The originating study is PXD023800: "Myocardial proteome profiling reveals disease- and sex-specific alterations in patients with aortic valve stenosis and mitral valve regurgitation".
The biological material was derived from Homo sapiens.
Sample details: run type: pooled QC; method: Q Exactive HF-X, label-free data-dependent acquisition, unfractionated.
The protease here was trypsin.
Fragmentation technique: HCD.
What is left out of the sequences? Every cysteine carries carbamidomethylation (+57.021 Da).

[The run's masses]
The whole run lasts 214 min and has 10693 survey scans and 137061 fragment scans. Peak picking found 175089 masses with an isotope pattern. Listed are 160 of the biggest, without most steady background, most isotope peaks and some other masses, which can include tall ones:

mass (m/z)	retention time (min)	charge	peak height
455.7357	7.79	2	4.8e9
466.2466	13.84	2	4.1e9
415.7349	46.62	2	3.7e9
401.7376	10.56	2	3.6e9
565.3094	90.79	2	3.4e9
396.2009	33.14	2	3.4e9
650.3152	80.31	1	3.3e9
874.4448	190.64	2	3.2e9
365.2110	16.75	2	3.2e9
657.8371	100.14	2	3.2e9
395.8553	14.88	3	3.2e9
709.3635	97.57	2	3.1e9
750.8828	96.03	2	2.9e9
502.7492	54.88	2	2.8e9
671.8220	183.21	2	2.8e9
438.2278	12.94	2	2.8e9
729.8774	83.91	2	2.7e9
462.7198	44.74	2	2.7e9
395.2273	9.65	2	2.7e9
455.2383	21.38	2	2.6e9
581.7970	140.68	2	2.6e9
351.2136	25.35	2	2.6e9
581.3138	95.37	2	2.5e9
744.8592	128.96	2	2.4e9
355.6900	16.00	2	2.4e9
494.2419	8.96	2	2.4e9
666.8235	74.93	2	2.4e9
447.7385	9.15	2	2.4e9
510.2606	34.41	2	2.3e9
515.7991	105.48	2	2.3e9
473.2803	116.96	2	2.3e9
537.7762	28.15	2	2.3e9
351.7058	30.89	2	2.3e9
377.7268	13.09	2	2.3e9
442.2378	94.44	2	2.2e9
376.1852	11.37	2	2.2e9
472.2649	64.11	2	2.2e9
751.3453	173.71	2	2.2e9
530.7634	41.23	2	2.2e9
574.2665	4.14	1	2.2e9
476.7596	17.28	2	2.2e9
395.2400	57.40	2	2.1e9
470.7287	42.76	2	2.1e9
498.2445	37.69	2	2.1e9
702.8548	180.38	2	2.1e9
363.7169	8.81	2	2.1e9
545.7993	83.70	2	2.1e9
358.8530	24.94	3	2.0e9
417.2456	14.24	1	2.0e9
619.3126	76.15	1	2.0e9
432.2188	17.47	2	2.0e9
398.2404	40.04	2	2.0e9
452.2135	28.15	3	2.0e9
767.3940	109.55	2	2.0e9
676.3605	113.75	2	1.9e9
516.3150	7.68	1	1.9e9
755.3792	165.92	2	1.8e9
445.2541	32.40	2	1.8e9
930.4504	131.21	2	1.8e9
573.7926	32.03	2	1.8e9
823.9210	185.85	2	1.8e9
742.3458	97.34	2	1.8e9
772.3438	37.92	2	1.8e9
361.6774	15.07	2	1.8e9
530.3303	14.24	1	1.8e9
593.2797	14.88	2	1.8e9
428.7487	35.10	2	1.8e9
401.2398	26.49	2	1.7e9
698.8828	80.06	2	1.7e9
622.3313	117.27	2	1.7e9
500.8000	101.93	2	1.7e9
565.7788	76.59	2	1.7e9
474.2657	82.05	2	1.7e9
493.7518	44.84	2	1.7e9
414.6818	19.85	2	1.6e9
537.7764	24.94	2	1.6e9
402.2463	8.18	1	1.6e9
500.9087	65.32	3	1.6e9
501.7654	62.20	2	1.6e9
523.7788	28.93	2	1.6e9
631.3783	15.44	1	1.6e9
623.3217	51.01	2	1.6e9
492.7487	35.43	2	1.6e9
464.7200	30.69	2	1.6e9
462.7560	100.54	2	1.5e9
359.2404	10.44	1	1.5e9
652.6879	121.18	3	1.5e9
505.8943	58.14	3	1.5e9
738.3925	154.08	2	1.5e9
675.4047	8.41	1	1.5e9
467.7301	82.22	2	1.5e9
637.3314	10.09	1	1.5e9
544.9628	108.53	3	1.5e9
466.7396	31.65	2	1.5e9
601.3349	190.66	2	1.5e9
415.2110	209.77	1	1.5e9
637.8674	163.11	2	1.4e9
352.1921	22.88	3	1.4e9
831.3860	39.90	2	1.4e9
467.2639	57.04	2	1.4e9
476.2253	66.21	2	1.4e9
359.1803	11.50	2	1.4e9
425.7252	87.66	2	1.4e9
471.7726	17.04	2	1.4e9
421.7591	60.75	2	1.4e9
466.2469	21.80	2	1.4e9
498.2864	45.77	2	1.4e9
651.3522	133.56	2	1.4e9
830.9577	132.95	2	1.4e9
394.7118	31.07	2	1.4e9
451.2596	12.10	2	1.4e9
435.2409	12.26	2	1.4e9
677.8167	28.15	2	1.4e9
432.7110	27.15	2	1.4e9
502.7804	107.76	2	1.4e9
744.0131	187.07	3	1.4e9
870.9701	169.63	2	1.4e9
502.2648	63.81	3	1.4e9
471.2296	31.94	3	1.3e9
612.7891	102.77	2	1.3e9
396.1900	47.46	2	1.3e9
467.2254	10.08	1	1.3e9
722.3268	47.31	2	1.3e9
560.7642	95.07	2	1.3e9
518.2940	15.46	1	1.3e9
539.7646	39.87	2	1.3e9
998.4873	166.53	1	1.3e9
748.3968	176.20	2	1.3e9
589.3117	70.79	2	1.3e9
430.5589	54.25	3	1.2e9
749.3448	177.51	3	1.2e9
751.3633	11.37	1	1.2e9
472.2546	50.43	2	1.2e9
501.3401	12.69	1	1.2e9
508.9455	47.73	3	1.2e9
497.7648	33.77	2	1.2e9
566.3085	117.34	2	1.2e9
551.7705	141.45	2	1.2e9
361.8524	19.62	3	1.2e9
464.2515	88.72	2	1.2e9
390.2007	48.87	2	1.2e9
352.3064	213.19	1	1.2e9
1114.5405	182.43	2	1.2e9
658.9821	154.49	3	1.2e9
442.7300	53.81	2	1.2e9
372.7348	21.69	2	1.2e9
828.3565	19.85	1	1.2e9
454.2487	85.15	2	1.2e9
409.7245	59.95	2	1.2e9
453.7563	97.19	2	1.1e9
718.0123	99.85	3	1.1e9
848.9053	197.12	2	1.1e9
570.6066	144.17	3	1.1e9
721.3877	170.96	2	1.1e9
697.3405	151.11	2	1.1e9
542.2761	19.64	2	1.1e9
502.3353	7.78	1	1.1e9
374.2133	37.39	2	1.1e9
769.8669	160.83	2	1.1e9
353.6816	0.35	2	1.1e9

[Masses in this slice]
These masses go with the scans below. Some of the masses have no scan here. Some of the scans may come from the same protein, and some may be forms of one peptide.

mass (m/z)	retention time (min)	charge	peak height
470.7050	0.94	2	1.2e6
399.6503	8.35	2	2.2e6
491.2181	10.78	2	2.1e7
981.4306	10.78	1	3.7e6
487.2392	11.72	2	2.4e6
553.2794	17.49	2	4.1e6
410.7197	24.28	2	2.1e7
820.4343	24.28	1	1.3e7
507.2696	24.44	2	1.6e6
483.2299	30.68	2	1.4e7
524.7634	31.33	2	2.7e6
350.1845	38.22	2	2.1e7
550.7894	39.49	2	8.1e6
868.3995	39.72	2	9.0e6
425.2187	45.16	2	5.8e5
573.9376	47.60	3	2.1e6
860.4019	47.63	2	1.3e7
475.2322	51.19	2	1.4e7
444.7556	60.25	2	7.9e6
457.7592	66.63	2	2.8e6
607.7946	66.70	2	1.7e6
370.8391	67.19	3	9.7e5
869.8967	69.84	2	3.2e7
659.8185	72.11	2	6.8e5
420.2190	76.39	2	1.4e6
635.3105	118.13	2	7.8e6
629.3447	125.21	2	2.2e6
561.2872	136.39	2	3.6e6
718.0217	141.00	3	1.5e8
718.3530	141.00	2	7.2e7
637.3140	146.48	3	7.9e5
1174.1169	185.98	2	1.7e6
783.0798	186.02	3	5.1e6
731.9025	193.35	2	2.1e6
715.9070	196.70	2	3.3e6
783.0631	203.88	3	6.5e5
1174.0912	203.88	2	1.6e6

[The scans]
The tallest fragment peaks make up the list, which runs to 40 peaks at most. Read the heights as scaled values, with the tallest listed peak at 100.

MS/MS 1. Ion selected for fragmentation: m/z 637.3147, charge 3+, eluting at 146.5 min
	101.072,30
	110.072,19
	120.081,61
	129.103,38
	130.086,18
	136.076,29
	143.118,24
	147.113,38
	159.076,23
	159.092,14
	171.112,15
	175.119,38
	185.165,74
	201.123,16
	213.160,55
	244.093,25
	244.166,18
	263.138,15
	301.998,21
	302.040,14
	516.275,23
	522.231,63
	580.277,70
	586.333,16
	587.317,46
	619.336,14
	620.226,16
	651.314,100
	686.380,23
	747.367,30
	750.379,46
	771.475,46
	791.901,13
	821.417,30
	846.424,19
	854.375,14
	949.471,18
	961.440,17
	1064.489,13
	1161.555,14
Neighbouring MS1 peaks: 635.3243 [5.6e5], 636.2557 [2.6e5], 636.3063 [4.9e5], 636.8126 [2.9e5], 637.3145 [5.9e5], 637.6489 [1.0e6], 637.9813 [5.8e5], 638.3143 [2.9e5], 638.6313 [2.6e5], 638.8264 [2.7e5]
Interpreted peaks: y1 at 147.11, y6 at 580.28, y7 at 651.31, y8 at 750.38, y9 at 821.42, y10 at 949.47, y11 at 1064.49, b2 at 213.16, b7 at 747.37, b8 at 846.42, y1-18 at 129.10, y1-17 at 130.09, y6-64 at 516.28, y7-64 at 587.32, y8-64 at 686.38, a2 at 185.17, int(AV-28) at 143.12, int(SA) at 159.08, int(AV) at 171.11, int(DQ) at 244.09, imm. Q at 101.07, imm. F at 120.08
Peptide: IVFDSANVDQAVAGAM[+15.9949]ASK (99%)

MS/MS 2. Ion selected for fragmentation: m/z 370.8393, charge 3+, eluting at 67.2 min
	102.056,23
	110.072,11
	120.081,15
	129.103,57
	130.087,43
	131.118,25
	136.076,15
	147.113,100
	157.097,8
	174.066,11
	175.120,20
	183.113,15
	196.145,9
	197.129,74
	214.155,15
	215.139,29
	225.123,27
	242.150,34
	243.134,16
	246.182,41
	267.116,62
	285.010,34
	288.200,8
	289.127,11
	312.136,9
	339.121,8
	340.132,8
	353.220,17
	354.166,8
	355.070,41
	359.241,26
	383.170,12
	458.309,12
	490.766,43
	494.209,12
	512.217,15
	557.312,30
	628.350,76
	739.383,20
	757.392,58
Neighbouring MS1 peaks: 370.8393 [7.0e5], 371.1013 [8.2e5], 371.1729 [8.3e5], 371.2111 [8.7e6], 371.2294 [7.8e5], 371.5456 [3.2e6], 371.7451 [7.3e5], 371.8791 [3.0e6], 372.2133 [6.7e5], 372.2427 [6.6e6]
Interpreted peaks: none
Peptide: none found

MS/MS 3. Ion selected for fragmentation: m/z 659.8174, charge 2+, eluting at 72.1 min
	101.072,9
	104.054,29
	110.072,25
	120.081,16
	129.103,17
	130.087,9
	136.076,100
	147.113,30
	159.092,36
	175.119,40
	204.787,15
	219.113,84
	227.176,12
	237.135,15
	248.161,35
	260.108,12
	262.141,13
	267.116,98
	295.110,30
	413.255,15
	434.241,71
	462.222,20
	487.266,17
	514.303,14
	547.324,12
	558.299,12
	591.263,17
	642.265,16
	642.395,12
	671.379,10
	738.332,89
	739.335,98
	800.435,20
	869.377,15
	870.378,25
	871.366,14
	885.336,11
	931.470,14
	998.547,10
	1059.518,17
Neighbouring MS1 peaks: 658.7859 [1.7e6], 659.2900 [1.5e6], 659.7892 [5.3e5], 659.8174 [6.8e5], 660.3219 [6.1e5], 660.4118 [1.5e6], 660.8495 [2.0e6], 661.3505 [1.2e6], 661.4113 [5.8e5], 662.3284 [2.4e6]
Interpreted peaks: y1 at 175.12, y5 at 487.27, y6 at 558.30, y7 at 671.38, y8 at 800.44, y9 at 931.47, y10 at 1059.52, b2 at 260.11, imm. Q at 101.07, imm. M at 104.05
Peptide: MQQMELASGAPR (90%)

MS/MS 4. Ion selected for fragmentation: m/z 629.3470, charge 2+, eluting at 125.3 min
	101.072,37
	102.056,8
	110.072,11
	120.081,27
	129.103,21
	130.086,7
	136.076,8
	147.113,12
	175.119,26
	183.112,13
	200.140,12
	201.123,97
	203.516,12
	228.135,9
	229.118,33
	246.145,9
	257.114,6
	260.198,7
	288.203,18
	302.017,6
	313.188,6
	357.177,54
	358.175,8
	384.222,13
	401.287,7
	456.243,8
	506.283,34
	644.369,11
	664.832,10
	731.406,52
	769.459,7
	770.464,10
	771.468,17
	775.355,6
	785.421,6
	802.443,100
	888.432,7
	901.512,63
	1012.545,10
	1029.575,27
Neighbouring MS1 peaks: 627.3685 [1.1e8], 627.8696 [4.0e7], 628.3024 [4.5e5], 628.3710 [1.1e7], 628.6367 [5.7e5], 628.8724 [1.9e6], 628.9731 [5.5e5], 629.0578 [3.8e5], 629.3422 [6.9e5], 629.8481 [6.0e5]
Interpreted peaks: y1 at 175.12, y2 at 288.20, y3 at 401.29, y5 at 644.37, y6 at 731.41, y7 at 802.44, y8 at 901.51, y9 at 1029.58, b2 at 229.12, b3 at 357.18, b4 at 456.24, y7-17 at 785.42, y9-17 at 1012.55, y9-18^2+ at 506.28, a2 at 201.12, int(QV-28) at 200.14, int(QV) at 228.14, imm. Q at 101.07, imm. E at 102.06
Peptide: DIQVASNEILR (99%)

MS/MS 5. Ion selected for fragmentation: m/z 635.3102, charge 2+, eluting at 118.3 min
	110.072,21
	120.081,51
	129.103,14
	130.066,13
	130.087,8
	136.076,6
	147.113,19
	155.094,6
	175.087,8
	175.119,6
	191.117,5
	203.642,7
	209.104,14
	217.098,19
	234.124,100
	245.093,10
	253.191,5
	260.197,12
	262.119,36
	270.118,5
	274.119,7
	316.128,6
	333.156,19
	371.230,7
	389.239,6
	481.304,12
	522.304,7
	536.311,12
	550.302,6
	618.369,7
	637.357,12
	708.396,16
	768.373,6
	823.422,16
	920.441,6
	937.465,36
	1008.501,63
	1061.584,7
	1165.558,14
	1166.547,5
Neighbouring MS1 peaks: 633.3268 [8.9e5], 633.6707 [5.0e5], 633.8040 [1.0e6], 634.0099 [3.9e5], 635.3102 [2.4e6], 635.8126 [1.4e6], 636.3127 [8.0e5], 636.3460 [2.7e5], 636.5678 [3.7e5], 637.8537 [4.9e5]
Interpreted peaks: y1 at 147.11, y2 at 260.20, y3 at 389.24, y4 at 536.31, y5 at 637.36, y6 at 708.40, y7 at 823.42, y8 at 937.47, y9 at 1008.50, b2 at 262.12, b3 at 333.16, y1-18 at 129.10, y1-17 at 130.09, y3-18 at 371.23, y8-17 at 920.44, b2-17 at 245.09, b3-17 at 316.13, a2 at 234.12, imm. F at 120.08
Peptide: NFANDATFEIK (99%)

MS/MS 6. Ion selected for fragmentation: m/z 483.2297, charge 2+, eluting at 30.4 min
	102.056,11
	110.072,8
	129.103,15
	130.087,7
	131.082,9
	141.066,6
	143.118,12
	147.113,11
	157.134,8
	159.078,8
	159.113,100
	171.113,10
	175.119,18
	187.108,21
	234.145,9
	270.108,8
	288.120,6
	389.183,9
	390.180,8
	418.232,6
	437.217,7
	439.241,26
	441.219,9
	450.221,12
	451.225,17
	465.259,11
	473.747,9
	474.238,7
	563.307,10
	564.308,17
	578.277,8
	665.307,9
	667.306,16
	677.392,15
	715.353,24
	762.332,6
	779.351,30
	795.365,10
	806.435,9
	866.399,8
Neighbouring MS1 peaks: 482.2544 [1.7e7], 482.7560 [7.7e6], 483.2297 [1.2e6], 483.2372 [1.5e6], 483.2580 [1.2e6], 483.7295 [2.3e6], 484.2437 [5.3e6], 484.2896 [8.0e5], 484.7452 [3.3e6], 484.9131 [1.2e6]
Interpreted peaks: y1 at 147.11, y3 at 441.22, y4 at 578.28, y5 at 665.31, y6 at 779.35, y6^2+ at 390.18, b2 at 187.11, y1-18 at 129.10, y1-17 at 130.09, y6-64 at 715.35, y6-17 at 762.33, a2 at 159.11, imm. H at 110.07
Peptide: SVNSHFM[+15.9949]K (99%)

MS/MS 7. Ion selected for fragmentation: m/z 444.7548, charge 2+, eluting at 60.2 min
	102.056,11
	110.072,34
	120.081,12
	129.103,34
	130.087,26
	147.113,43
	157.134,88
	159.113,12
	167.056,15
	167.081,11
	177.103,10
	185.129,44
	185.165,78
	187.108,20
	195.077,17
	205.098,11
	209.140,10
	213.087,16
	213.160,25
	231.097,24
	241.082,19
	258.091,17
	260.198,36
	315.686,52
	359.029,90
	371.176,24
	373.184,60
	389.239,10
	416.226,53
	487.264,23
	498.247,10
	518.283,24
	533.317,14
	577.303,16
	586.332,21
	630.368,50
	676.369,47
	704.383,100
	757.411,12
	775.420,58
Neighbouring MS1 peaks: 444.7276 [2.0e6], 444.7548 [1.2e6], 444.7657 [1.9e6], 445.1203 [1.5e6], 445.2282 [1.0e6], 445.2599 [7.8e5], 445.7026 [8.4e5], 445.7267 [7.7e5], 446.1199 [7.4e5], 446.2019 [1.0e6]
Interpreted peaks: y1 at 147.11, y2 at 260.20, y3 at 389.24, y4 at 518.28, y6 at 704.38, y7 at 775.42, b2 at 185.13, y1-18 at 129.10, y1-17 at 130.09, y7-18 at 757.41, a2 at 157.13, imm. E at 102.06
Peptide: LASVEELK (99%)

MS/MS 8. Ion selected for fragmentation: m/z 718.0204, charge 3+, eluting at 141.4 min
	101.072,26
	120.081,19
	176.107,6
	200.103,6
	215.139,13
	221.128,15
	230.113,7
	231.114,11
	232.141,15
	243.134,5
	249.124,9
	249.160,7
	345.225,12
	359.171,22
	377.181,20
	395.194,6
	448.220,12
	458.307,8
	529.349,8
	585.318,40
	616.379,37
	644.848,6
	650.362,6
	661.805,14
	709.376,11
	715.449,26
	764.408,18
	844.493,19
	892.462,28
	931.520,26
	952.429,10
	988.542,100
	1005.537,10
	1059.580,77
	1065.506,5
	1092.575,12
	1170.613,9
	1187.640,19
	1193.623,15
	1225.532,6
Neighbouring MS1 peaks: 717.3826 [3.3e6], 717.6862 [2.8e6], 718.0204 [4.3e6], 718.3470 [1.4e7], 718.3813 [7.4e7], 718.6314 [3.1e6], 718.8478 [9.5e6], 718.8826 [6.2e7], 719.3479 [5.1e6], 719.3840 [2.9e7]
Interpreted peaks: y7 at 952.43, y8 at 1065.51, y9 at 1225.53, y10^2+ at 661.81, imm. F at 120.08
Peptide: M[+15.9949]AALWKLPCIFICENNR (45%); MAALW[+15.9949]KLPCIFICENNR (15%)
Localization is not certain.

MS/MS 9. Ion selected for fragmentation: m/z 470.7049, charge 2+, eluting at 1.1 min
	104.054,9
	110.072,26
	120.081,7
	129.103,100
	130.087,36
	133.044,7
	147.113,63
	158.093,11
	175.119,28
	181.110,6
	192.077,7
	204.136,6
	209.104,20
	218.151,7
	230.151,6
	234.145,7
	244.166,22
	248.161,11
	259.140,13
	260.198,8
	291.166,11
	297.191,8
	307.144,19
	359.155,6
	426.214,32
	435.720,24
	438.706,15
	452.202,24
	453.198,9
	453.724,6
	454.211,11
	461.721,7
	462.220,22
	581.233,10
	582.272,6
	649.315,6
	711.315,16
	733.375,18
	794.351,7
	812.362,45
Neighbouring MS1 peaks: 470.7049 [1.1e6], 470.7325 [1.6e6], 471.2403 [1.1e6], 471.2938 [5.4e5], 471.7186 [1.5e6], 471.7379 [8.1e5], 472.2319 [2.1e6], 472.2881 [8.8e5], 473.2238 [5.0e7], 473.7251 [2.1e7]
Interpreted peaks: y1 at 147.11, y2 at 218.15, y5 at 649.32, y1-18 at 129.10, y1-17 at 130.09, precursor-64^2+ at 438.71, imm. M at 104.05, imm. H at 110.07
Peptide: GSM[+15.9949]HMYAK (65%)

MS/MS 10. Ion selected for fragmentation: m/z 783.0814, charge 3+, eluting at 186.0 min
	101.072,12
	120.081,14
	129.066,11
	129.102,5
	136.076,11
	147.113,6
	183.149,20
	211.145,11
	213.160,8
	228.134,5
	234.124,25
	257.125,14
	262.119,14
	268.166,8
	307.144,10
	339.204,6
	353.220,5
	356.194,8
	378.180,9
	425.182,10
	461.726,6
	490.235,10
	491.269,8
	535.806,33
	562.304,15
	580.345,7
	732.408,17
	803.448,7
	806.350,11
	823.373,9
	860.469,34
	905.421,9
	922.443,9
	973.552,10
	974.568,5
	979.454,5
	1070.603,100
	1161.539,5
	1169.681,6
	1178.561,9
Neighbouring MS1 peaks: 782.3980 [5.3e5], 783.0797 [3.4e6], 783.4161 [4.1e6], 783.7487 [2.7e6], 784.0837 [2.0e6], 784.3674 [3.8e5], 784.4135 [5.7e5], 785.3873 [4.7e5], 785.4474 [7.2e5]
Interpreted peaks: y1 at 147.11, y2 at 307.14, y3 at 378.18, y4 at 491.27, y5 at 562.30, y7 at 732.41, y8 at 803.45, y9 at 860.47, y10 at 973.55, y11 at 1070.60, y11^2+ at 535.81, y12 at 1169.68, b2 at 262.12, b3 at 425.18, b8 at 823.37, b9 at 922.44, b10 at 979.45, b12 at 1178.56, y1-18 at 129.10, b8-17 at 806.35, b9-17 at 905.42, b12-17 at 1161.54, a2 at 234.12, int(GA) at 129.07, int(PL-28) at 183.15, int(PL) at 211.15, int(IV) at 213.16, int(QV) at 228.13, int(GAQ) at 257.13, int(PLG) at 268.17, int(PLGA) at 339.20, int(VGAQ) at 356.19, imm. Q at 101.07, imm. F at 120.08, imm. Y at 136.08
Peptide: NFYGGNGIVGAQVPLGAGIALACK (99%)

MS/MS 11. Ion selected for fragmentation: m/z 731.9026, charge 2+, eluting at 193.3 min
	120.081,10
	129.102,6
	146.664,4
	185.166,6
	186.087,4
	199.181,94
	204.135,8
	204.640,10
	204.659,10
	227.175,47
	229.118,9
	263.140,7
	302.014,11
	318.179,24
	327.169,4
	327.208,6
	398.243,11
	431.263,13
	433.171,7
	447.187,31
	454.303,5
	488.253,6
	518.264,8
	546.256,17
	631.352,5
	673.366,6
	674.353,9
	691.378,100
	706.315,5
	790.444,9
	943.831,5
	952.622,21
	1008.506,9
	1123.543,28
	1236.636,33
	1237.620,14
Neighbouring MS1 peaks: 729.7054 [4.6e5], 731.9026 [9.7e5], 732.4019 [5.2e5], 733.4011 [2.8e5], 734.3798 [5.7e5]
Interpreted peaks: y2 at 204.14, y3 at 318.18, y4 at 431.26, y6 at 691.38, y7 at 790.44, y8 at 1008.51, y9 at 1123.54, y10 at 1236.64, b2 at 227.18, b5 at 673.37, y1-18 at 129.10, y6-17 at 674.35, a2 at 199.18, int(LD) at 229.12, int(DW[+31.9898]V) at 433.17, int(LDW[+31.9898]) at 447.19, int(PYIN) at 488.25, int(LDW[+31.9898]V) at 546.26
Peptide: LILDW[+31.9898]VPYINGK (90%)

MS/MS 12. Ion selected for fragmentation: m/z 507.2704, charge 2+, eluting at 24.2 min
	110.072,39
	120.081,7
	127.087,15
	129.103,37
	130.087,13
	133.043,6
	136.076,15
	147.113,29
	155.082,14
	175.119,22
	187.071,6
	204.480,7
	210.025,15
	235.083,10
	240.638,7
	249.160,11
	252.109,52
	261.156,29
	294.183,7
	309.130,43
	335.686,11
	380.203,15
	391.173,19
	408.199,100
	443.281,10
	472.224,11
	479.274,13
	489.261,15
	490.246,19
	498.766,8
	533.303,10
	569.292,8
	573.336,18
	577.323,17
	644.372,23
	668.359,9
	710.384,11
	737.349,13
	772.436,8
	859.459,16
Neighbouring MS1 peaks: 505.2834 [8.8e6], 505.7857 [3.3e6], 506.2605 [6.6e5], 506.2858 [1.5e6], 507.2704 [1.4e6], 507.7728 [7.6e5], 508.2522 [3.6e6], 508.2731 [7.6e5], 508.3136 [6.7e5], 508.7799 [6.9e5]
Interpreted peaks: y1 at 175.12, y5 at 573.34, y6 at 644.37, y7 at 772.44, y8 at 859.46, b2 at 155.08, a2 at 127.09, precursor-17^2+ at 498.77
Peptide: GPSQATSPIR (80%)

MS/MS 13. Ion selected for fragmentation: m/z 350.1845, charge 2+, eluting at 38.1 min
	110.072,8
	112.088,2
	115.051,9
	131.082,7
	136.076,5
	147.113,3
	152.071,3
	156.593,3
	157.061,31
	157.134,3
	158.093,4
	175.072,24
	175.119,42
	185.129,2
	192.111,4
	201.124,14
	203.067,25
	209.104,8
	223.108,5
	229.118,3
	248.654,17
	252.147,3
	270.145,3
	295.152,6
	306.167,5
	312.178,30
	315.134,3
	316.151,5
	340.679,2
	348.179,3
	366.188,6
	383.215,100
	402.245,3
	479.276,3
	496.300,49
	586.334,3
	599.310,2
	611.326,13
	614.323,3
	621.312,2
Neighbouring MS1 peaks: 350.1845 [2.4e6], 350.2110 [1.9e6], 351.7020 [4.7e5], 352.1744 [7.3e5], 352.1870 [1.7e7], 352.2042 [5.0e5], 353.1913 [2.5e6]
Interpreted peaks: none
Peptide: no peptide assigned

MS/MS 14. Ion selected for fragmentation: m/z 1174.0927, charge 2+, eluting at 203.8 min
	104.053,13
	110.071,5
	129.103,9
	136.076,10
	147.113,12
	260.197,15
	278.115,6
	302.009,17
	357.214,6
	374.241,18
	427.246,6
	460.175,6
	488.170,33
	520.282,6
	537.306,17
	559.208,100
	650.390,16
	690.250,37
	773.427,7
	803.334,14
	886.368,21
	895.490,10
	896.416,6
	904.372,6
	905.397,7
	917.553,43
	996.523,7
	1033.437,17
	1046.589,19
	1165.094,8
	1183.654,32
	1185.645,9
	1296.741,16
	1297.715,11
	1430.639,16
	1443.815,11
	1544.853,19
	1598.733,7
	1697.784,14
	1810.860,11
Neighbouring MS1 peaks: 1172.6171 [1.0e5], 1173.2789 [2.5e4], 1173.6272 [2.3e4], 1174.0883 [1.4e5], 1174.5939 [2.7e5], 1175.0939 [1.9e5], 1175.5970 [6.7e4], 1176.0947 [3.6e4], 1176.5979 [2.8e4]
Interpreted peaks: y1 at 147.11, y2 at 260.20, y3 at 374.24, y4 at 537.31, y5 at 650.39, y8 at 917.55, y9 at 1046.59, b12 at 1430.64, b14 at 1598.73, b15 at 1697.78, b16 at 1810.86, y1-18 at 129.10, y3-17 at 357.21, y4-17 at 520.28, precursor-18^2+ at 1165.09, imm. M at 104.05, imm. H at 110.07, imm. Y at 136.08
Peptide: IEDM[+15.9949]AM[+15.9949]LTHLNEPAVLYNLK (90%)

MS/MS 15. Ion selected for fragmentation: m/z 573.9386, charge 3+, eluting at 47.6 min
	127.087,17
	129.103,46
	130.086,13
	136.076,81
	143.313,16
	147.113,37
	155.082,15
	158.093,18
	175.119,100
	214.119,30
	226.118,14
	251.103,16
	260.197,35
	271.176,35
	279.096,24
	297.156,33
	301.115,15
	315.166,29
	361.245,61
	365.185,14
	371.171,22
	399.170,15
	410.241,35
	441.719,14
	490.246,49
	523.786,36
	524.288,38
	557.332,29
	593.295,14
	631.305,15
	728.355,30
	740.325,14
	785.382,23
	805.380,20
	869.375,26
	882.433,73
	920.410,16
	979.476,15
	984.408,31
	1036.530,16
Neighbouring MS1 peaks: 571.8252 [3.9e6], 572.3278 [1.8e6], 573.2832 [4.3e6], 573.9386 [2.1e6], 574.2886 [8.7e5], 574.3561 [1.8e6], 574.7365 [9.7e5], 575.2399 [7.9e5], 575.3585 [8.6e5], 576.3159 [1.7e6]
Interpreted peaks: y1 at 147.11, y7 at 631.31, y8 at 728.36, y9 at 785.38, y10 at 882.43, y10^2+ at 441.72, y11 at 979.48, y11^2+ at 490.25, b3 at 301.12, y1-18 at 129.10, y1-17 at 130.09
Peptide: NGETGPQGPPGPTGPGGDK (90%)
Looks chimeric with: YDEM[+15.9949]VESMK, charge 2, m/z 574.23; its peaks: b2 at 279.10, y3 at 365.19, y5 at 593.30, y7 at 869.38, y8 at 984.41

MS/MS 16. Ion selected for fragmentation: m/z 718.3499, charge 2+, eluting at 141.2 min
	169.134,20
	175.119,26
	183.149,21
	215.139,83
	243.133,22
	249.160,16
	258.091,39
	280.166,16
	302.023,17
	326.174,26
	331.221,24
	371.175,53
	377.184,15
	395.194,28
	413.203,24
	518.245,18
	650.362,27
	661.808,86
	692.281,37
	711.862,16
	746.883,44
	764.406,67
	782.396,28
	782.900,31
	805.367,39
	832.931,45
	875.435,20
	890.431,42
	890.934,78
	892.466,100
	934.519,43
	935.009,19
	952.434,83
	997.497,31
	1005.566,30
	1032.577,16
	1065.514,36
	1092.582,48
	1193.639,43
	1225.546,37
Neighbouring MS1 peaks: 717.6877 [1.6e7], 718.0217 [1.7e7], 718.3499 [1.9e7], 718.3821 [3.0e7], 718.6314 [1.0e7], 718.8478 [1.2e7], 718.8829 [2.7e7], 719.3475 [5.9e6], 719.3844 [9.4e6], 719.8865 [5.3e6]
Interpreted peaks: y1 at 175.12, y5 at 692.28, y6 at 805.37, y7 at 952.43, y8 at 1065.51, y9 at 1225.55, y10^2+ at 661.81, b3 at 371.18, a2 at 183.15, int(PCIF) at 518.25
Peptide: LPCIFICENNR (90%)

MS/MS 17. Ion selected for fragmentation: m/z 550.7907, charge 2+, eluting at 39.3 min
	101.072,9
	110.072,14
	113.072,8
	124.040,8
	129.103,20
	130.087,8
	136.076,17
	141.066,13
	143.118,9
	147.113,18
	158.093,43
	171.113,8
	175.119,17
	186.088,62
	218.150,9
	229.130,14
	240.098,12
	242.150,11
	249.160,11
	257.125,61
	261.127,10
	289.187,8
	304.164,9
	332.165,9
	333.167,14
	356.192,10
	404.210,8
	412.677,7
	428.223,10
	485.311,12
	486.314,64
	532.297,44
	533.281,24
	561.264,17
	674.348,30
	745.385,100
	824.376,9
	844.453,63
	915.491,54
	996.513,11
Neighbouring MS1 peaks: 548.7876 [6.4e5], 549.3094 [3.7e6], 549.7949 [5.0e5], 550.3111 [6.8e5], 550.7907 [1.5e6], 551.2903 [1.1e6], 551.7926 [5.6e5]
Interpreted peaks: y1 at 175.12, y2 at 304.16, y4 at 561.26, y5 at 674.35, y6 at 745.39, y7 at 844.45, y8 at 915.49, b2 at 186.09, b3 at 257.13, b4 at 356.19, b3-17 at 240.10, a2 at 158.09, a3 at 229.13, int(AV-28) at 143.12, int(AV) at 171.11, int(LQ) at 242.15, imm. Q at 101.07
Peptide: NAAVALQEER (99%)

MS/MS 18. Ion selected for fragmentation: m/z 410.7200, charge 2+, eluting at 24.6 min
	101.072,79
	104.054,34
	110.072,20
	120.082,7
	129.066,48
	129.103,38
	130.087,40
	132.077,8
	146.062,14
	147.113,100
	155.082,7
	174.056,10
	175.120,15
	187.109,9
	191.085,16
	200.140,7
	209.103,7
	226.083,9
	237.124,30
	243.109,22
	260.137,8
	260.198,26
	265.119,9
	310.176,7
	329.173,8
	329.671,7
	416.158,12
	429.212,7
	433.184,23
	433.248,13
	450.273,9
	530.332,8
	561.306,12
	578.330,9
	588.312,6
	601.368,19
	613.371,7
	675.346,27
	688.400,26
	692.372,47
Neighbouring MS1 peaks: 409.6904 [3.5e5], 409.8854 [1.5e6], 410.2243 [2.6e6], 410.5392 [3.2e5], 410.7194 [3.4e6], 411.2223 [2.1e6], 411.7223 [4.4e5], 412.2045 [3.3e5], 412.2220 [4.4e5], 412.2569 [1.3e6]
Interpreted peaks: y1 at 147.11, y2 at 260.20, y3 at 450.27, y4 at 578.33, y5 at 692.37, b2 at 129.07, b3 at 243.11, y1-18 at 129.10, y1-17 at 130.09, y3-17 at 433.25, y4-17 at 561.31, y5-17 at 675.35, b3-17 at 226.08, a2 at 101.07, int(NQW[+3.9949]) at 433.18
Peptide: GANQW[+3.9949]IK (90%)

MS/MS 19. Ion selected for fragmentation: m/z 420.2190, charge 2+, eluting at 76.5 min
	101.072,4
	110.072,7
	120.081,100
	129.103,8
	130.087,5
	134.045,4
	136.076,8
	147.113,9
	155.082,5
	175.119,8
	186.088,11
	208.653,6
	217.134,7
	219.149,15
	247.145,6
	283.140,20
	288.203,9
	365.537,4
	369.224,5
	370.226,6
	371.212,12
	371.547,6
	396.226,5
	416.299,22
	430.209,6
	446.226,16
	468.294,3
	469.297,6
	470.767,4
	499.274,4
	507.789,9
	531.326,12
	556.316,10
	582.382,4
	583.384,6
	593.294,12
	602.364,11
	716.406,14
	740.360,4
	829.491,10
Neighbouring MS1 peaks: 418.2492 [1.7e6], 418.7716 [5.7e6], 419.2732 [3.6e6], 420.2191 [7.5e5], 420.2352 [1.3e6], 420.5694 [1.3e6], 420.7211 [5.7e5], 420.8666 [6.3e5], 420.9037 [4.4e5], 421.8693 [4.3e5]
Interpreted peaks: y1 at 147.11, y4 at 446.23, y5 at 593.29, y6 at 740.36, b2 at 247.15, y1-18 at 129.10, y1-17 at 130.09, a2 at 219.15, imm. F at 120.08
Peptide: VFFPSDK (95%)
Looks chimeric with: FPGQLNADLRK, charge 3, m/z 420.24; its peaks: y3 at 416.30, b4 at 430.21, y4 at 531.33, y5 at 602.36, y6 at 716.41, y7 at 829.49

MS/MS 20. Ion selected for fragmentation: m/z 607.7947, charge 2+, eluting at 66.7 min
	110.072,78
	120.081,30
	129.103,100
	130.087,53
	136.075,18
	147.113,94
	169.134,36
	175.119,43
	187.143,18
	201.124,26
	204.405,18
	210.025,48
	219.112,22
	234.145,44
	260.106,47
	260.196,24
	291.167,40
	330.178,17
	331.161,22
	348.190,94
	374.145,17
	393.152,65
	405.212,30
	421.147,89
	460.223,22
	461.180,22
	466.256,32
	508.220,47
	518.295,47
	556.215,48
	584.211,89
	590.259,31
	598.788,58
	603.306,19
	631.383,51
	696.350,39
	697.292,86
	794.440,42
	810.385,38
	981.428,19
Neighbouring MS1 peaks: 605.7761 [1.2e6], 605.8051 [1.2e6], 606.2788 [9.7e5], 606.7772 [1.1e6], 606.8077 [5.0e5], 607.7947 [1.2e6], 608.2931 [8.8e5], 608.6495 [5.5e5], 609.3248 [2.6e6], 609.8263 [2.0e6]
Interpreted peaks: y1 at 147.11, y2 at 234.15, y3 at 291.17, y4 at 405.21, y5 at 518.30, y6 at 631.38, y7 at 794.44, y8^2+ at 466.26, b4 at 421.15, b5 at 584.21, b6 at 697.29, b7 at 810.39, y1-18 at 129.10, y1-17 at 130.09, a4 at 393.15, a5 at 556.22, precursor-18^2+ at 598.79, imm. H at 110.07, imm. Y at 136.08
Peptide: [-17.0265]-QGDHYILNGSK (99%)

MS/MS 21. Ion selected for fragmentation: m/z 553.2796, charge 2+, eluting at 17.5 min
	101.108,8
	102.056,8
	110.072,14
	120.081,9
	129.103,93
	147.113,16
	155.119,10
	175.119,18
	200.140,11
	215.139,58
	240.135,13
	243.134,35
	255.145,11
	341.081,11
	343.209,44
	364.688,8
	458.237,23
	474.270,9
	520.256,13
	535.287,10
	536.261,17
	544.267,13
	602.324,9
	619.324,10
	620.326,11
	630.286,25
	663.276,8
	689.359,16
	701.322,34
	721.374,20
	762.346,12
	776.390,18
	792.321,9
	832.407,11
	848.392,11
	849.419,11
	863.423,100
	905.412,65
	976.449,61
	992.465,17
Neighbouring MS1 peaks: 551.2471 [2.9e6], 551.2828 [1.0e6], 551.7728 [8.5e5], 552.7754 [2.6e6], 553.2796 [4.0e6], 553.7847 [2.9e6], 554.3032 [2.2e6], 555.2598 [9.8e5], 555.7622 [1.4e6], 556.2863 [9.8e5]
Interpreted peaks: y1 at 175.12, y4 at 474.27, y5 at 602.32, y6 at 689.36, y7 at 776.39, y8 at 863.42, y9 at 992.47, b2 at 243.13, a2 at 215.14, imm. E at 102.06
Peptide: LESSSQEVAR (99%)

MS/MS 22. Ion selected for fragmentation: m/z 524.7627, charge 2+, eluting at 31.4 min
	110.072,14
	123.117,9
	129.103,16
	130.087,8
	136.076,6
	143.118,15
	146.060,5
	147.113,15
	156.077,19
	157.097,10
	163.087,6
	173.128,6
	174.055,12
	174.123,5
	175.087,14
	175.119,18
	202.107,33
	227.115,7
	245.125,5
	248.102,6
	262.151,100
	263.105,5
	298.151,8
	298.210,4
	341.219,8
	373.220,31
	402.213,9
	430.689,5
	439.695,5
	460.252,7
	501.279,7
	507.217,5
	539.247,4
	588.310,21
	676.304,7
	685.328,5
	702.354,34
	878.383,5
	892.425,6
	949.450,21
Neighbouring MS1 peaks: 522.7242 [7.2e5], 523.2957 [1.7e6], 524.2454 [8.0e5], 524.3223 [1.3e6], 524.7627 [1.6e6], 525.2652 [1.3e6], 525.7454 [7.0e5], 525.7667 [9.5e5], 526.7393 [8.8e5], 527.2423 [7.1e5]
Interpreted peaks: y1 at 175.12, y3 at 373.22, y4 at 501.28, y5 at 588.31, y6 at 702.35, y7 at 892.43, y8 at 949.45, b2 at 157.10, b6 at 676.30, y6-17 at 685.33, a2 at 129.10
Peptide: VGW[+3.9949]NSQPTR (90%)

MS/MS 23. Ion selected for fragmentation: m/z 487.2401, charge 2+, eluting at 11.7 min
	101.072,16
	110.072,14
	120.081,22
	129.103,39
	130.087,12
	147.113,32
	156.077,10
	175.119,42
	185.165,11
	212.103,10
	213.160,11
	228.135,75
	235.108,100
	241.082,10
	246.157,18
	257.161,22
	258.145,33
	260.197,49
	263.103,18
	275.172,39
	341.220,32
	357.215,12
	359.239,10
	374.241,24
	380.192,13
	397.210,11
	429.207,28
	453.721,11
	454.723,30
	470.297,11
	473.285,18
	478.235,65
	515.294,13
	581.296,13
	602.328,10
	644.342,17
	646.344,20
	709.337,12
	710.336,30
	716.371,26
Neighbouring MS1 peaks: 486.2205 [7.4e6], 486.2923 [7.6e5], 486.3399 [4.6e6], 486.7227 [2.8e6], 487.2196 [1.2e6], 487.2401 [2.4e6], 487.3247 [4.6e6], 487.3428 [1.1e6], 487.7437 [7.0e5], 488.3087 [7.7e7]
Interpreted peaks: y1 at 175.12, y2 at 246.16, y3 at 359.24, y4 at 473.29, y5 at 602.33, y6 at 716.37, b2-17 at 241.08, a1 at 101.07, precursor-18^2+ at 478.24
Peptide: QENENLAR (99%)

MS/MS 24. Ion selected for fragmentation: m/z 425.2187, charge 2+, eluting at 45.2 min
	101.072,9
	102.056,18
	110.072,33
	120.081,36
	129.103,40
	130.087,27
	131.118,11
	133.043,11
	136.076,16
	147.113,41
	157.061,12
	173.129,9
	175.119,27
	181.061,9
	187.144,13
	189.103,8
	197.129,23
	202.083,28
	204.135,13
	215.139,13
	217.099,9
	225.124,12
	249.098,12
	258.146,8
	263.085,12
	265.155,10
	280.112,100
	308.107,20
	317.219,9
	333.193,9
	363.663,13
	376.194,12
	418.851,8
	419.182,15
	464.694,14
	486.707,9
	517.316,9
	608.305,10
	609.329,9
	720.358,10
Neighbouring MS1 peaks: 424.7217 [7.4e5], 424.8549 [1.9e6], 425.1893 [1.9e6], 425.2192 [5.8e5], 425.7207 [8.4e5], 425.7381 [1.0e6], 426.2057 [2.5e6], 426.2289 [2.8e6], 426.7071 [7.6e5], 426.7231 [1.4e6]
Interpreted peaks: y1 at 147.11, y2 at 333.19, y4 at 517.32, y1-18 at 129.10, y1-17 at 130.09
Peptide: NM[+15.9949]AALWK (60%)

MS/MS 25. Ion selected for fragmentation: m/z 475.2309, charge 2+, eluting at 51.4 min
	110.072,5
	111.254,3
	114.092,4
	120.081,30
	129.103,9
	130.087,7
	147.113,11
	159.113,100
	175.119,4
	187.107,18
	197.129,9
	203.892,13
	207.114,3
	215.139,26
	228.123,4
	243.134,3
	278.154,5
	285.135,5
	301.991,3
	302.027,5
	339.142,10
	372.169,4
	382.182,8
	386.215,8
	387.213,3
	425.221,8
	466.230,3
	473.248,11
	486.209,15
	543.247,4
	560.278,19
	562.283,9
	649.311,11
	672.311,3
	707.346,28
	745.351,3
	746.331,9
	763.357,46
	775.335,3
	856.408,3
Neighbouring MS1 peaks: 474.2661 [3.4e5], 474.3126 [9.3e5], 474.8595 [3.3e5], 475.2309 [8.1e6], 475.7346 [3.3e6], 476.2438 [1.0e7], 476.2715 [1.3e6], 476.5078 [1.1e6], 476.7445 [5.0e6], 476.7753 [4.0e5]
Relative to scan 6, the neutral mass is about 16.00 Da lighter. Recurring here: that scan's b2 and y1. Shifted by that mass, divided by the ion's charge: scan 6's y3 to 425.22, y4 to 562.28, y5 to 649.31, y6 to 763.36, y6^2+ to 382.18.
Interpreted peaks: y1 at 147.11, y2 at 278.15, y3 at 425.22, y4 at 562.28, y5 at 649.31, y6 at 763.36, y6^2+ at 382.18, b2 at 187.11, b6 at 672.31, y1-18 at 129.10, y1-17 at 130.09, y6-18 at 745.35, y6-17 at 746.33, a2 at 159.11, precursor-18^2+ at 466.23, int(HF) at 285.14, int(NSH) at 339.14, int(SHF) at 372.17, int(NSHF) at 486.21, imm. H at 110.07, imm. F at 120.08
Peptide: SVNSHFMK (99%)

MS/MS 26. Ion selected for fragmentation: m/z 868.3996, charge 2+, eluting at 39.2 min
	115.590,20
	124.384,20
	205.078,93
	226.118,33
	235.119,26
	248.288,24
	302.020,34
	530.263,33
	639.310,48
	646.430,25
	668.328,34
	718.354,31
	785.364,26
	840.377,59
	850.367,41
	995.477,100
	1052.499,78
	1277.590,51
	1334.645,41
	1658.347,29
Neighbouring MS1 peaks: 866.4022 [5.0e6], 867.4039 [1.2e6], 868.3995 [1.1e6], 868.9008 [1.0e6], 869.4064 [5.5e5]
Interpreted peaks: y6 at 530.26, y9 at 785.36, y11 at 995.48, y12 at 1052.50, y14 at 1277.59, y14^2+ at 639.31, y15 at 1334.65, y16^2+ at 718.35, int(PQ) at 226.12
Peptide: NGETGPQGPP[+15.9949]GPTGPGGDK (30%)

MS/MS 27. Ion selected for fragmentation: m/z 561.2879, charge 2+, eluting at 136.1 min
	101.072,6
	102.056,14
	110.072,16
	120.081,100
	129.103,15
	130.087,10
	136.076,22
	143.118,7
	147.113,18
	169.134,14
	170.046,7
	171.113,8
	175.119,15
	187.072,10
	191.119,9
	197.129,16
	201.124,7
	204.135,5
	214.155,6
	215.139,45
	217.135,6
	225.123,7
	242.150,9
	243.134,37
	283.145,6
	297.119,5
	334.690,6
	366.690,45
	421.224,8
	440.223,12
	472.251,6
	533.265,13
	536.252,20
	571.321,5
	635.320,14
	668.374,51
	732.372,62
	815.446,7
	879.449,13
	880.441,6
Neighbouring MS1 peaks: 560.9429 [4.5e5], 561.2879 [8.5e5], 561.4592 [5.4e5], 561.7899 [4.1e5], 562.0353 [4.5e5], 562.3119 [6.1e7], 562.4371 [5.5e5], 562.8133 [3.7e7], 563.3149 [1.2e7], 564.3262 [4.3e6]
Interpreted peaks: y1 at 175.12, y3 at 421.22, y4 at 536.25, y5 at 635.32, y6 at 732.37, y6^2+ at 366.69, y7 at 879.45, y7^2+ at 440.22, b2 at 243.13, y4-64 at 472.25, y5-64 at 571.32, y6-64 at 668.37, y6-64^2+ at 334.69, y7-64 at 815.45, b2-18 at 225.12, a1 at 102.06, a2 at 215.14, int(PV-28) at 169.13, int(PV) at 197.13, imm. F at 120.08
Peptide: ELFPVDVM[+15.9949]R (99%)

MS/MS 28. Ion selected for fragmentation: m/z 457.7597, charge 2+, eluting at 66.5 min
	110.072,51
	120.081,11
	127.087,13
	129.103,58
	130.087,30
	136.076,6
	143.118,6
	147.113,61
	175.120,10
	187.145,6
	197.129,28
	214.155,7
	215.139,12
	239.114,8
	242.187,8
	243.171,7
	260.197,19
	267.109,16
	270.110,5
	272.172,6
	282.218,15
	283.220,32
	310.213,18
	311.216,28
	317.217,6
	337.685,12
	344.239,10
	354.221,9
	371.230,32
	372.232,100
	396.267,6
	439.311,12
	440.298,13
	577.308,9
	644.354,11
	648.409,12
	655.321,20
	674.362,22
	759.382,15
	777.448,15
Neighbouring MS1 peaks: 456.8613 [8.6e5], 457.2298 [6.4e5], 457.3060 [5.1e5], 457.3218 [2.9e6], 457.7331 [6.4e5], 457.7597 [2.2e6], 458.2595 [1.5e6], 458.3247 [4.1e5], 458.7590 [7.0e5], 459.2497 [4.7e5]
Interpreted peaks: y1 at 147.11, y2 at 260.20, y3 at 317.22, y6 at 648.41, y7 at 777.45, b2 at 267.11, b6 at 655.32, y1-18 at 129.10, y1-17 at 130.09, y2-18 at 242.19, y2-17 at 243.17, y4-17 at 371.23, a2 at 239.11, imm. H at 110.07, imm. F at 120.08
Peptide: HELFAGIK (99%)

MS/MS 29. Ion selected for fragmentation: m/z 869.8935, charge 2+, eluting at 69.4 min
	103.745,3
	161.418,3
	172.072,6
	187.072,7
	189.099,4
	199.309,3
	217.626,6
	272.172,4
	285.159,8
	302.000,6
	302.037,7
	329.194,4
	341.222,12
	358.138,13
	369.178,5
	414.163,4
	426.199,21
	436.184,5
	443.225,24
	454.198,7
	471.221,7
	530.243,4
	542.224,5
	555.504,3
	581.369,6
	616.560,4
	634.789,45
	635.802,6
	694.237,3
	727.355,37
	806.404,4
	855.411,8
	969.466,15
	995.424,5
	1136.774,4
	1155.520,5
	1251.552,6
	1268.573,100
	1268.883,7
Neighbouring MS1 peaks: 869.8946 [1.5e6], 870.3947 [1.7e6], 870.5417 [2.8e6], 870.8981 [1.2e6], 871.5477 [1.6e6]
Interpreted peaks: y2 at 272.17, y3 at 329.19, y7 at 727.36, y9 at 855.41, y10 at 969.47, y12 at 1155.52, y13 at 1268.57, y13^2+ at 634.79, b2 at 187.07, b4 at 358.14, b5 at 471.22, y13-17 at 1251.55, b5-17 at 454.20, a5 at 443.23, int(NG) at 172.07, int(P[+15.9949]GEN) at 414.16, int(P[+15.9949]GENGA) at 542.22
Peptide: GENGLP[+15.9949]GENGAP[+15.9949]GPMGPR (70%); GENGLP[+15.9949]GENGAPGPM[+15.9949]GPR (15%)
Localization is not certain.

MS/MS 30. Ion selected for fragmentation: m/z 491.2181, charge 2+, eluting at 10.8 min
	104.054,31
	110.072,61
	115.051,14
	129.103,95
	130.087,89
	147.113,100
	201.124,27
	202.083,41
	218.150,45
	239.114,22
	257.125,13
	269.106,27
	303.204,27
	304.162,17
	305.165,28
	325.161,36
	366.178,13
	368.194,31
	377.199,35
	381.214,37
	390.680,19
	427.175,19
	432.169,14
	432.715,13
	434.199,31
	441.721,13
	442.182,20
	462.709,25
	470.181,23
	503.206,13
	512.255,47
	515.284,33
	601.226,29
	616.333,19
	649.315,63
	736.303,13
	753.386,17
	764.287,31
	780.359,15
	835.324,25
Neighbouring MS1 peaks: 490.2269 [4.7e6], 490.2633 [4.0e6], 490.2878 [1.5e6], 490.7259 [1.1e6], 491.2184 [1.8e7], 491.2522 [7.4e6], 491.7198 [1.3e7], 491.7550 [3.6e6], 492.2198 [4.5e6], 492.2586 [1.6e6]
Interpreted peaks: y1 at 147.11, y2 at 218.15, y3 at 381.21, y4 at 512.26, y5 at 649.32, y5^2+ at 325.16, y6 at 780.36, y6^2+ at 390.68, y7^2+ at 434.20, y8^2+ at 462.71, b2 at 115.05, b3 at 202.08, b5 at 470.18, b6 at 601.23, b7 at 764.29, b8 at 835.32, y1-18 at 129.10, y1-17 at 130.09, y2-17 at 201.12, int(MH) at 269.11, int(HMY) at 432.17, int(HMYA) at 503.21, imm. M at 104.05, imm. H at 110.07
Peptide: GGSMHMYAK (99%)

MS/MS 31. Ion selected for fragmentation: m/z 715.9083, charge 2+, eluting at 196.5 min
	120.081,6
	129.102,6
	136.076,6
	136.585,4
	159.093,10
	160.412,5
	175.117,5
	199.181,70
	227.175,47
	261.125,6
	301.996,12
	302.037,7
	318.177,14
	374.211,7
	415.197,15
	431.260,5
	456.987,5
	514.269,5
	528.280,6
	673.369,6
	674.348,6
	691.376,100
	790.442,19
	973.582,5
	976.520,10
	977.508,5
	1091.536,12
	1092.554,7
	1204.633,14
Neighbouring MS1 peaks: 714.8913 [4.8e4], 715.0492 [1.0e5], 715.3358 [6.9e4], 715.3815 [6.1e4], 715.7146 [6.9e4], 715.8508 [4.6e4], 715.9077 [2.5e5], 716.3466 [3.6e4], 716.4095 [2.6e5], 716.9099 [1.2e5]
Compared with scan 11, the neutral mass is about 31.99 Da lighter. The peaks in common include that scan's b2, y3, y4, y6 and y7. Shifted by that mass: scan 11's y8 to 976.52, y9 to 1091.54, y10 to 1204.63.
Interpreted peaks: y3 at 318.18, y4 at 431.26, y6 at 691.38, y7 at 790.44, y8 at 976.52, y9 at 1091.54, y10 at 1204.63, b2 at 227.18, y1-18 at 129.10, y6-17 at 674.35, a2 at 199.18, int(PY) at 261.13, int(LDW) at 415.20, int(ILDW) at 528.28, imm. Y at 136.08, imm. W at 159.09
Peptide: LILDWVPYINGK (99%)

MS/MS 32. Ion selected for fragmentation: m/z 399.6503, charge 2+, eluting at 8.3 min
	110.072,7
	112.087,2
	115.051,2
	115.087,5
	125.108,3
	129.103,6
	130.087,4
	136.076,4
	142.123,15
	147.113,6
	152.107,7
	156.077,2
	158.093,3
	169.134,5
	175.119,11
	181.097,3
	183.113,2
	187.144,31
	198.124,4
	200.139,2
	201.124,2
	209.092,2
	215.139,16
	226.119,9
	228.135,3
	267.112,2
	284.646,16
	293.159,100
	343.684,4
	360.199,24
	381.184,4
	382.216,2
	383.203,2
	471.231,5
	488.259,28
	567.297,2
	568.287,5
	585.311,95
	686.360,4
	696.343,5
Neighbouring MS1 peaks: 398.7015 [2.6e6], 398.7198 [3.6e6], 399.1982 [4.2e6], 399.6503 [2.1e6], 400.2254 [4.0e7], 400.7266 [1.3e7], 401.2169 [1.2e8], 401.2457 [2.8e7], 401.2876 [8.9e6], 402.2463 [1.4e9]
Interpreted peaks: none
Peptide: no peptide assigned

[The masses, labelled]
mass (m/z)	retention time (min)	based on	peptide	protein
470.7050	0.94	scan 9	GSM[+15.9949]HMYAK (uncertain)	PDHA1, if the peptide is right
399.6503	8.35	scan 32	no label	-
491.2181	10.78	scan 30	GGSMHMYAK	PDHA1
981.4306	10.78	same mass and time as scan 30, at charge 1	GGSMHMYAK	PDHA1
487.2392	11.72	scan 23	QENENLAR	MYOC
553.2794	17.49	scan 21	LESSSQEVAR	MYOC
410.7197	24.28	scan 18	GANQW[+3.9949]IK	PDHA1
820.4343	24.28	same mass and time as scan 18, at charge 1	GANQW[+3.9949]IK	PDHA1
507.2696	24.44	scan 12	GPSQATSPIR (uncertain)	MICAL3, if the peptide is right
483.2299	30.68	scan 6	SVNSHFM[+15.9949]K	NDUFAB1
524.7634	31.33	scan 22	VGW[+3.9949]NSQPTR	ACAD8
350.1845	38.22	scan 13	no label	-
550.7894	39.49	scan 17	NAAVALQEER	ACAD8
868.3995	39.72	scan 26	NGETGPQGPP[+15.9949]GPTGPGGDK (only a guess)	COL3A1, if the peptide is right
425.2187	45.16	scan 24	NM[+15.9949]AALWK (uncertain)	PDHA1 (or a close relative), if the peptide is right
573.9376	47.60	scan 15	NGETGPQGPPGPTGPGGDK	COL3A1
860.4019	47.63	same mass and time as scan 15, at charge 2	NGETGPQGPPGPTGPGGDK	COL3A1
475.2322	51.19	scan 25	SVNSHFMK	NDUFAB1
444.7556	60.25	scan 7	LASVEELK	PDHA1
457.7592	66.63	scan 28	HELFAGIK	FARS2
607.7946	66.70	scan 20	[-17.0265]-QGDHYILNGSK	ACAD8
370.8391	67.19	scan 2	no label	-
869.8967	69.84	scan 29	GENGLP[+15.9949]GENGAP[+15.9949]GPMGPR (site uncertain)	COL3A1
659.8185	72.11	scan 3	MQQMELASGAPR	MICAL3
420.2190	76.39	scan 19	VFFPSDK	TEFM
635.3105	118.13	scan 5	NFANDATFEIK	PDHA1
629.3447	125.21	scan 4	DIQVASNEILR	ENTPD1
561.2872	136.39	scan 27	ELFPVDVM[+15.9949]R	ACAD8
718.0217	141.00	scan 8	M[+15.9949]AALWKLPCIFICENNR (only a guess)	PDHA1, if the peptide is right
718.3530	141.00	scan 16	LPCIFICENNR	PDHA1
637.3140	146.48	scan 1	IVFDSANVDQAVAGAM[+15.9949]ASK	ALDH5A1
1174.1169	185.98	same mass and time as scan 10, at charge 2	NFYGGNGIVGAQVPLGAGIALACK	PDHA1
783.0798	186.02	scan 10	NFYGGNGIVGAQVPLGAGIALACK	PDHA1
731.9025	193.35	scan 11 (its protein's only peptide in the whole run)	LILDW[+31.9898]VPYINGK	UQCR11 (rests on one peptide)
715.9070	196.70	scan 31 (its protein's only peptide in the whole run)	LILDWVPYINGK	UQCR11 (rests on one peptide)
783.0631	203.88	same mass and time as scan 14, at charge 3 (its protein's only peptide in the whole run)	IEDM[+15.9949]AM[+15.9949]LTHLNEPAVLYNLK	MYH3 (rests on one peptide)
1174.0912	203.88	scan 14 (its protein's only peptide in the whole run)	IEDM[+15.9949]AM[+15.9949]LTHLNEPAVLYNLK	MYH3 (rests on one peptide)

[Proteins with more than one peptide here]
- Scans 5, 7, 10, 16, 18 and 30: 6 peptides of Pyruvate dehydrogenase E1 component subunit alpha, somatic form, mitochondrial (PDHA1, P08559). These scans cover residues 29-39, 150-182, 216-226, 329-336 and 379-385 of its 390 residues. Scans 8, 9 and 24 may belong here too.
- Scans 15 and 29: 2 peptides of Collagen alpha-1(III) chain (COL3A1, P02461). These scans cover residues 285-302 and 611-629 of its 1466 residues. Scan 26 may belong here too.
- Scans 17, 20, 22 and 27: 4 peptides of Isobutyryl-CoA dehydrogenase, mitochondrial (ACAD8, Q9UKU7). These scans cover residues 71-79, 179-189, 236-244 and 335-344 of its 415 residues.
- Scans 21 and 23: 2 peptides of Myocilin (MYOC, Q99972). These scans cover residues 161-168 and 170-179 of its 504 residues.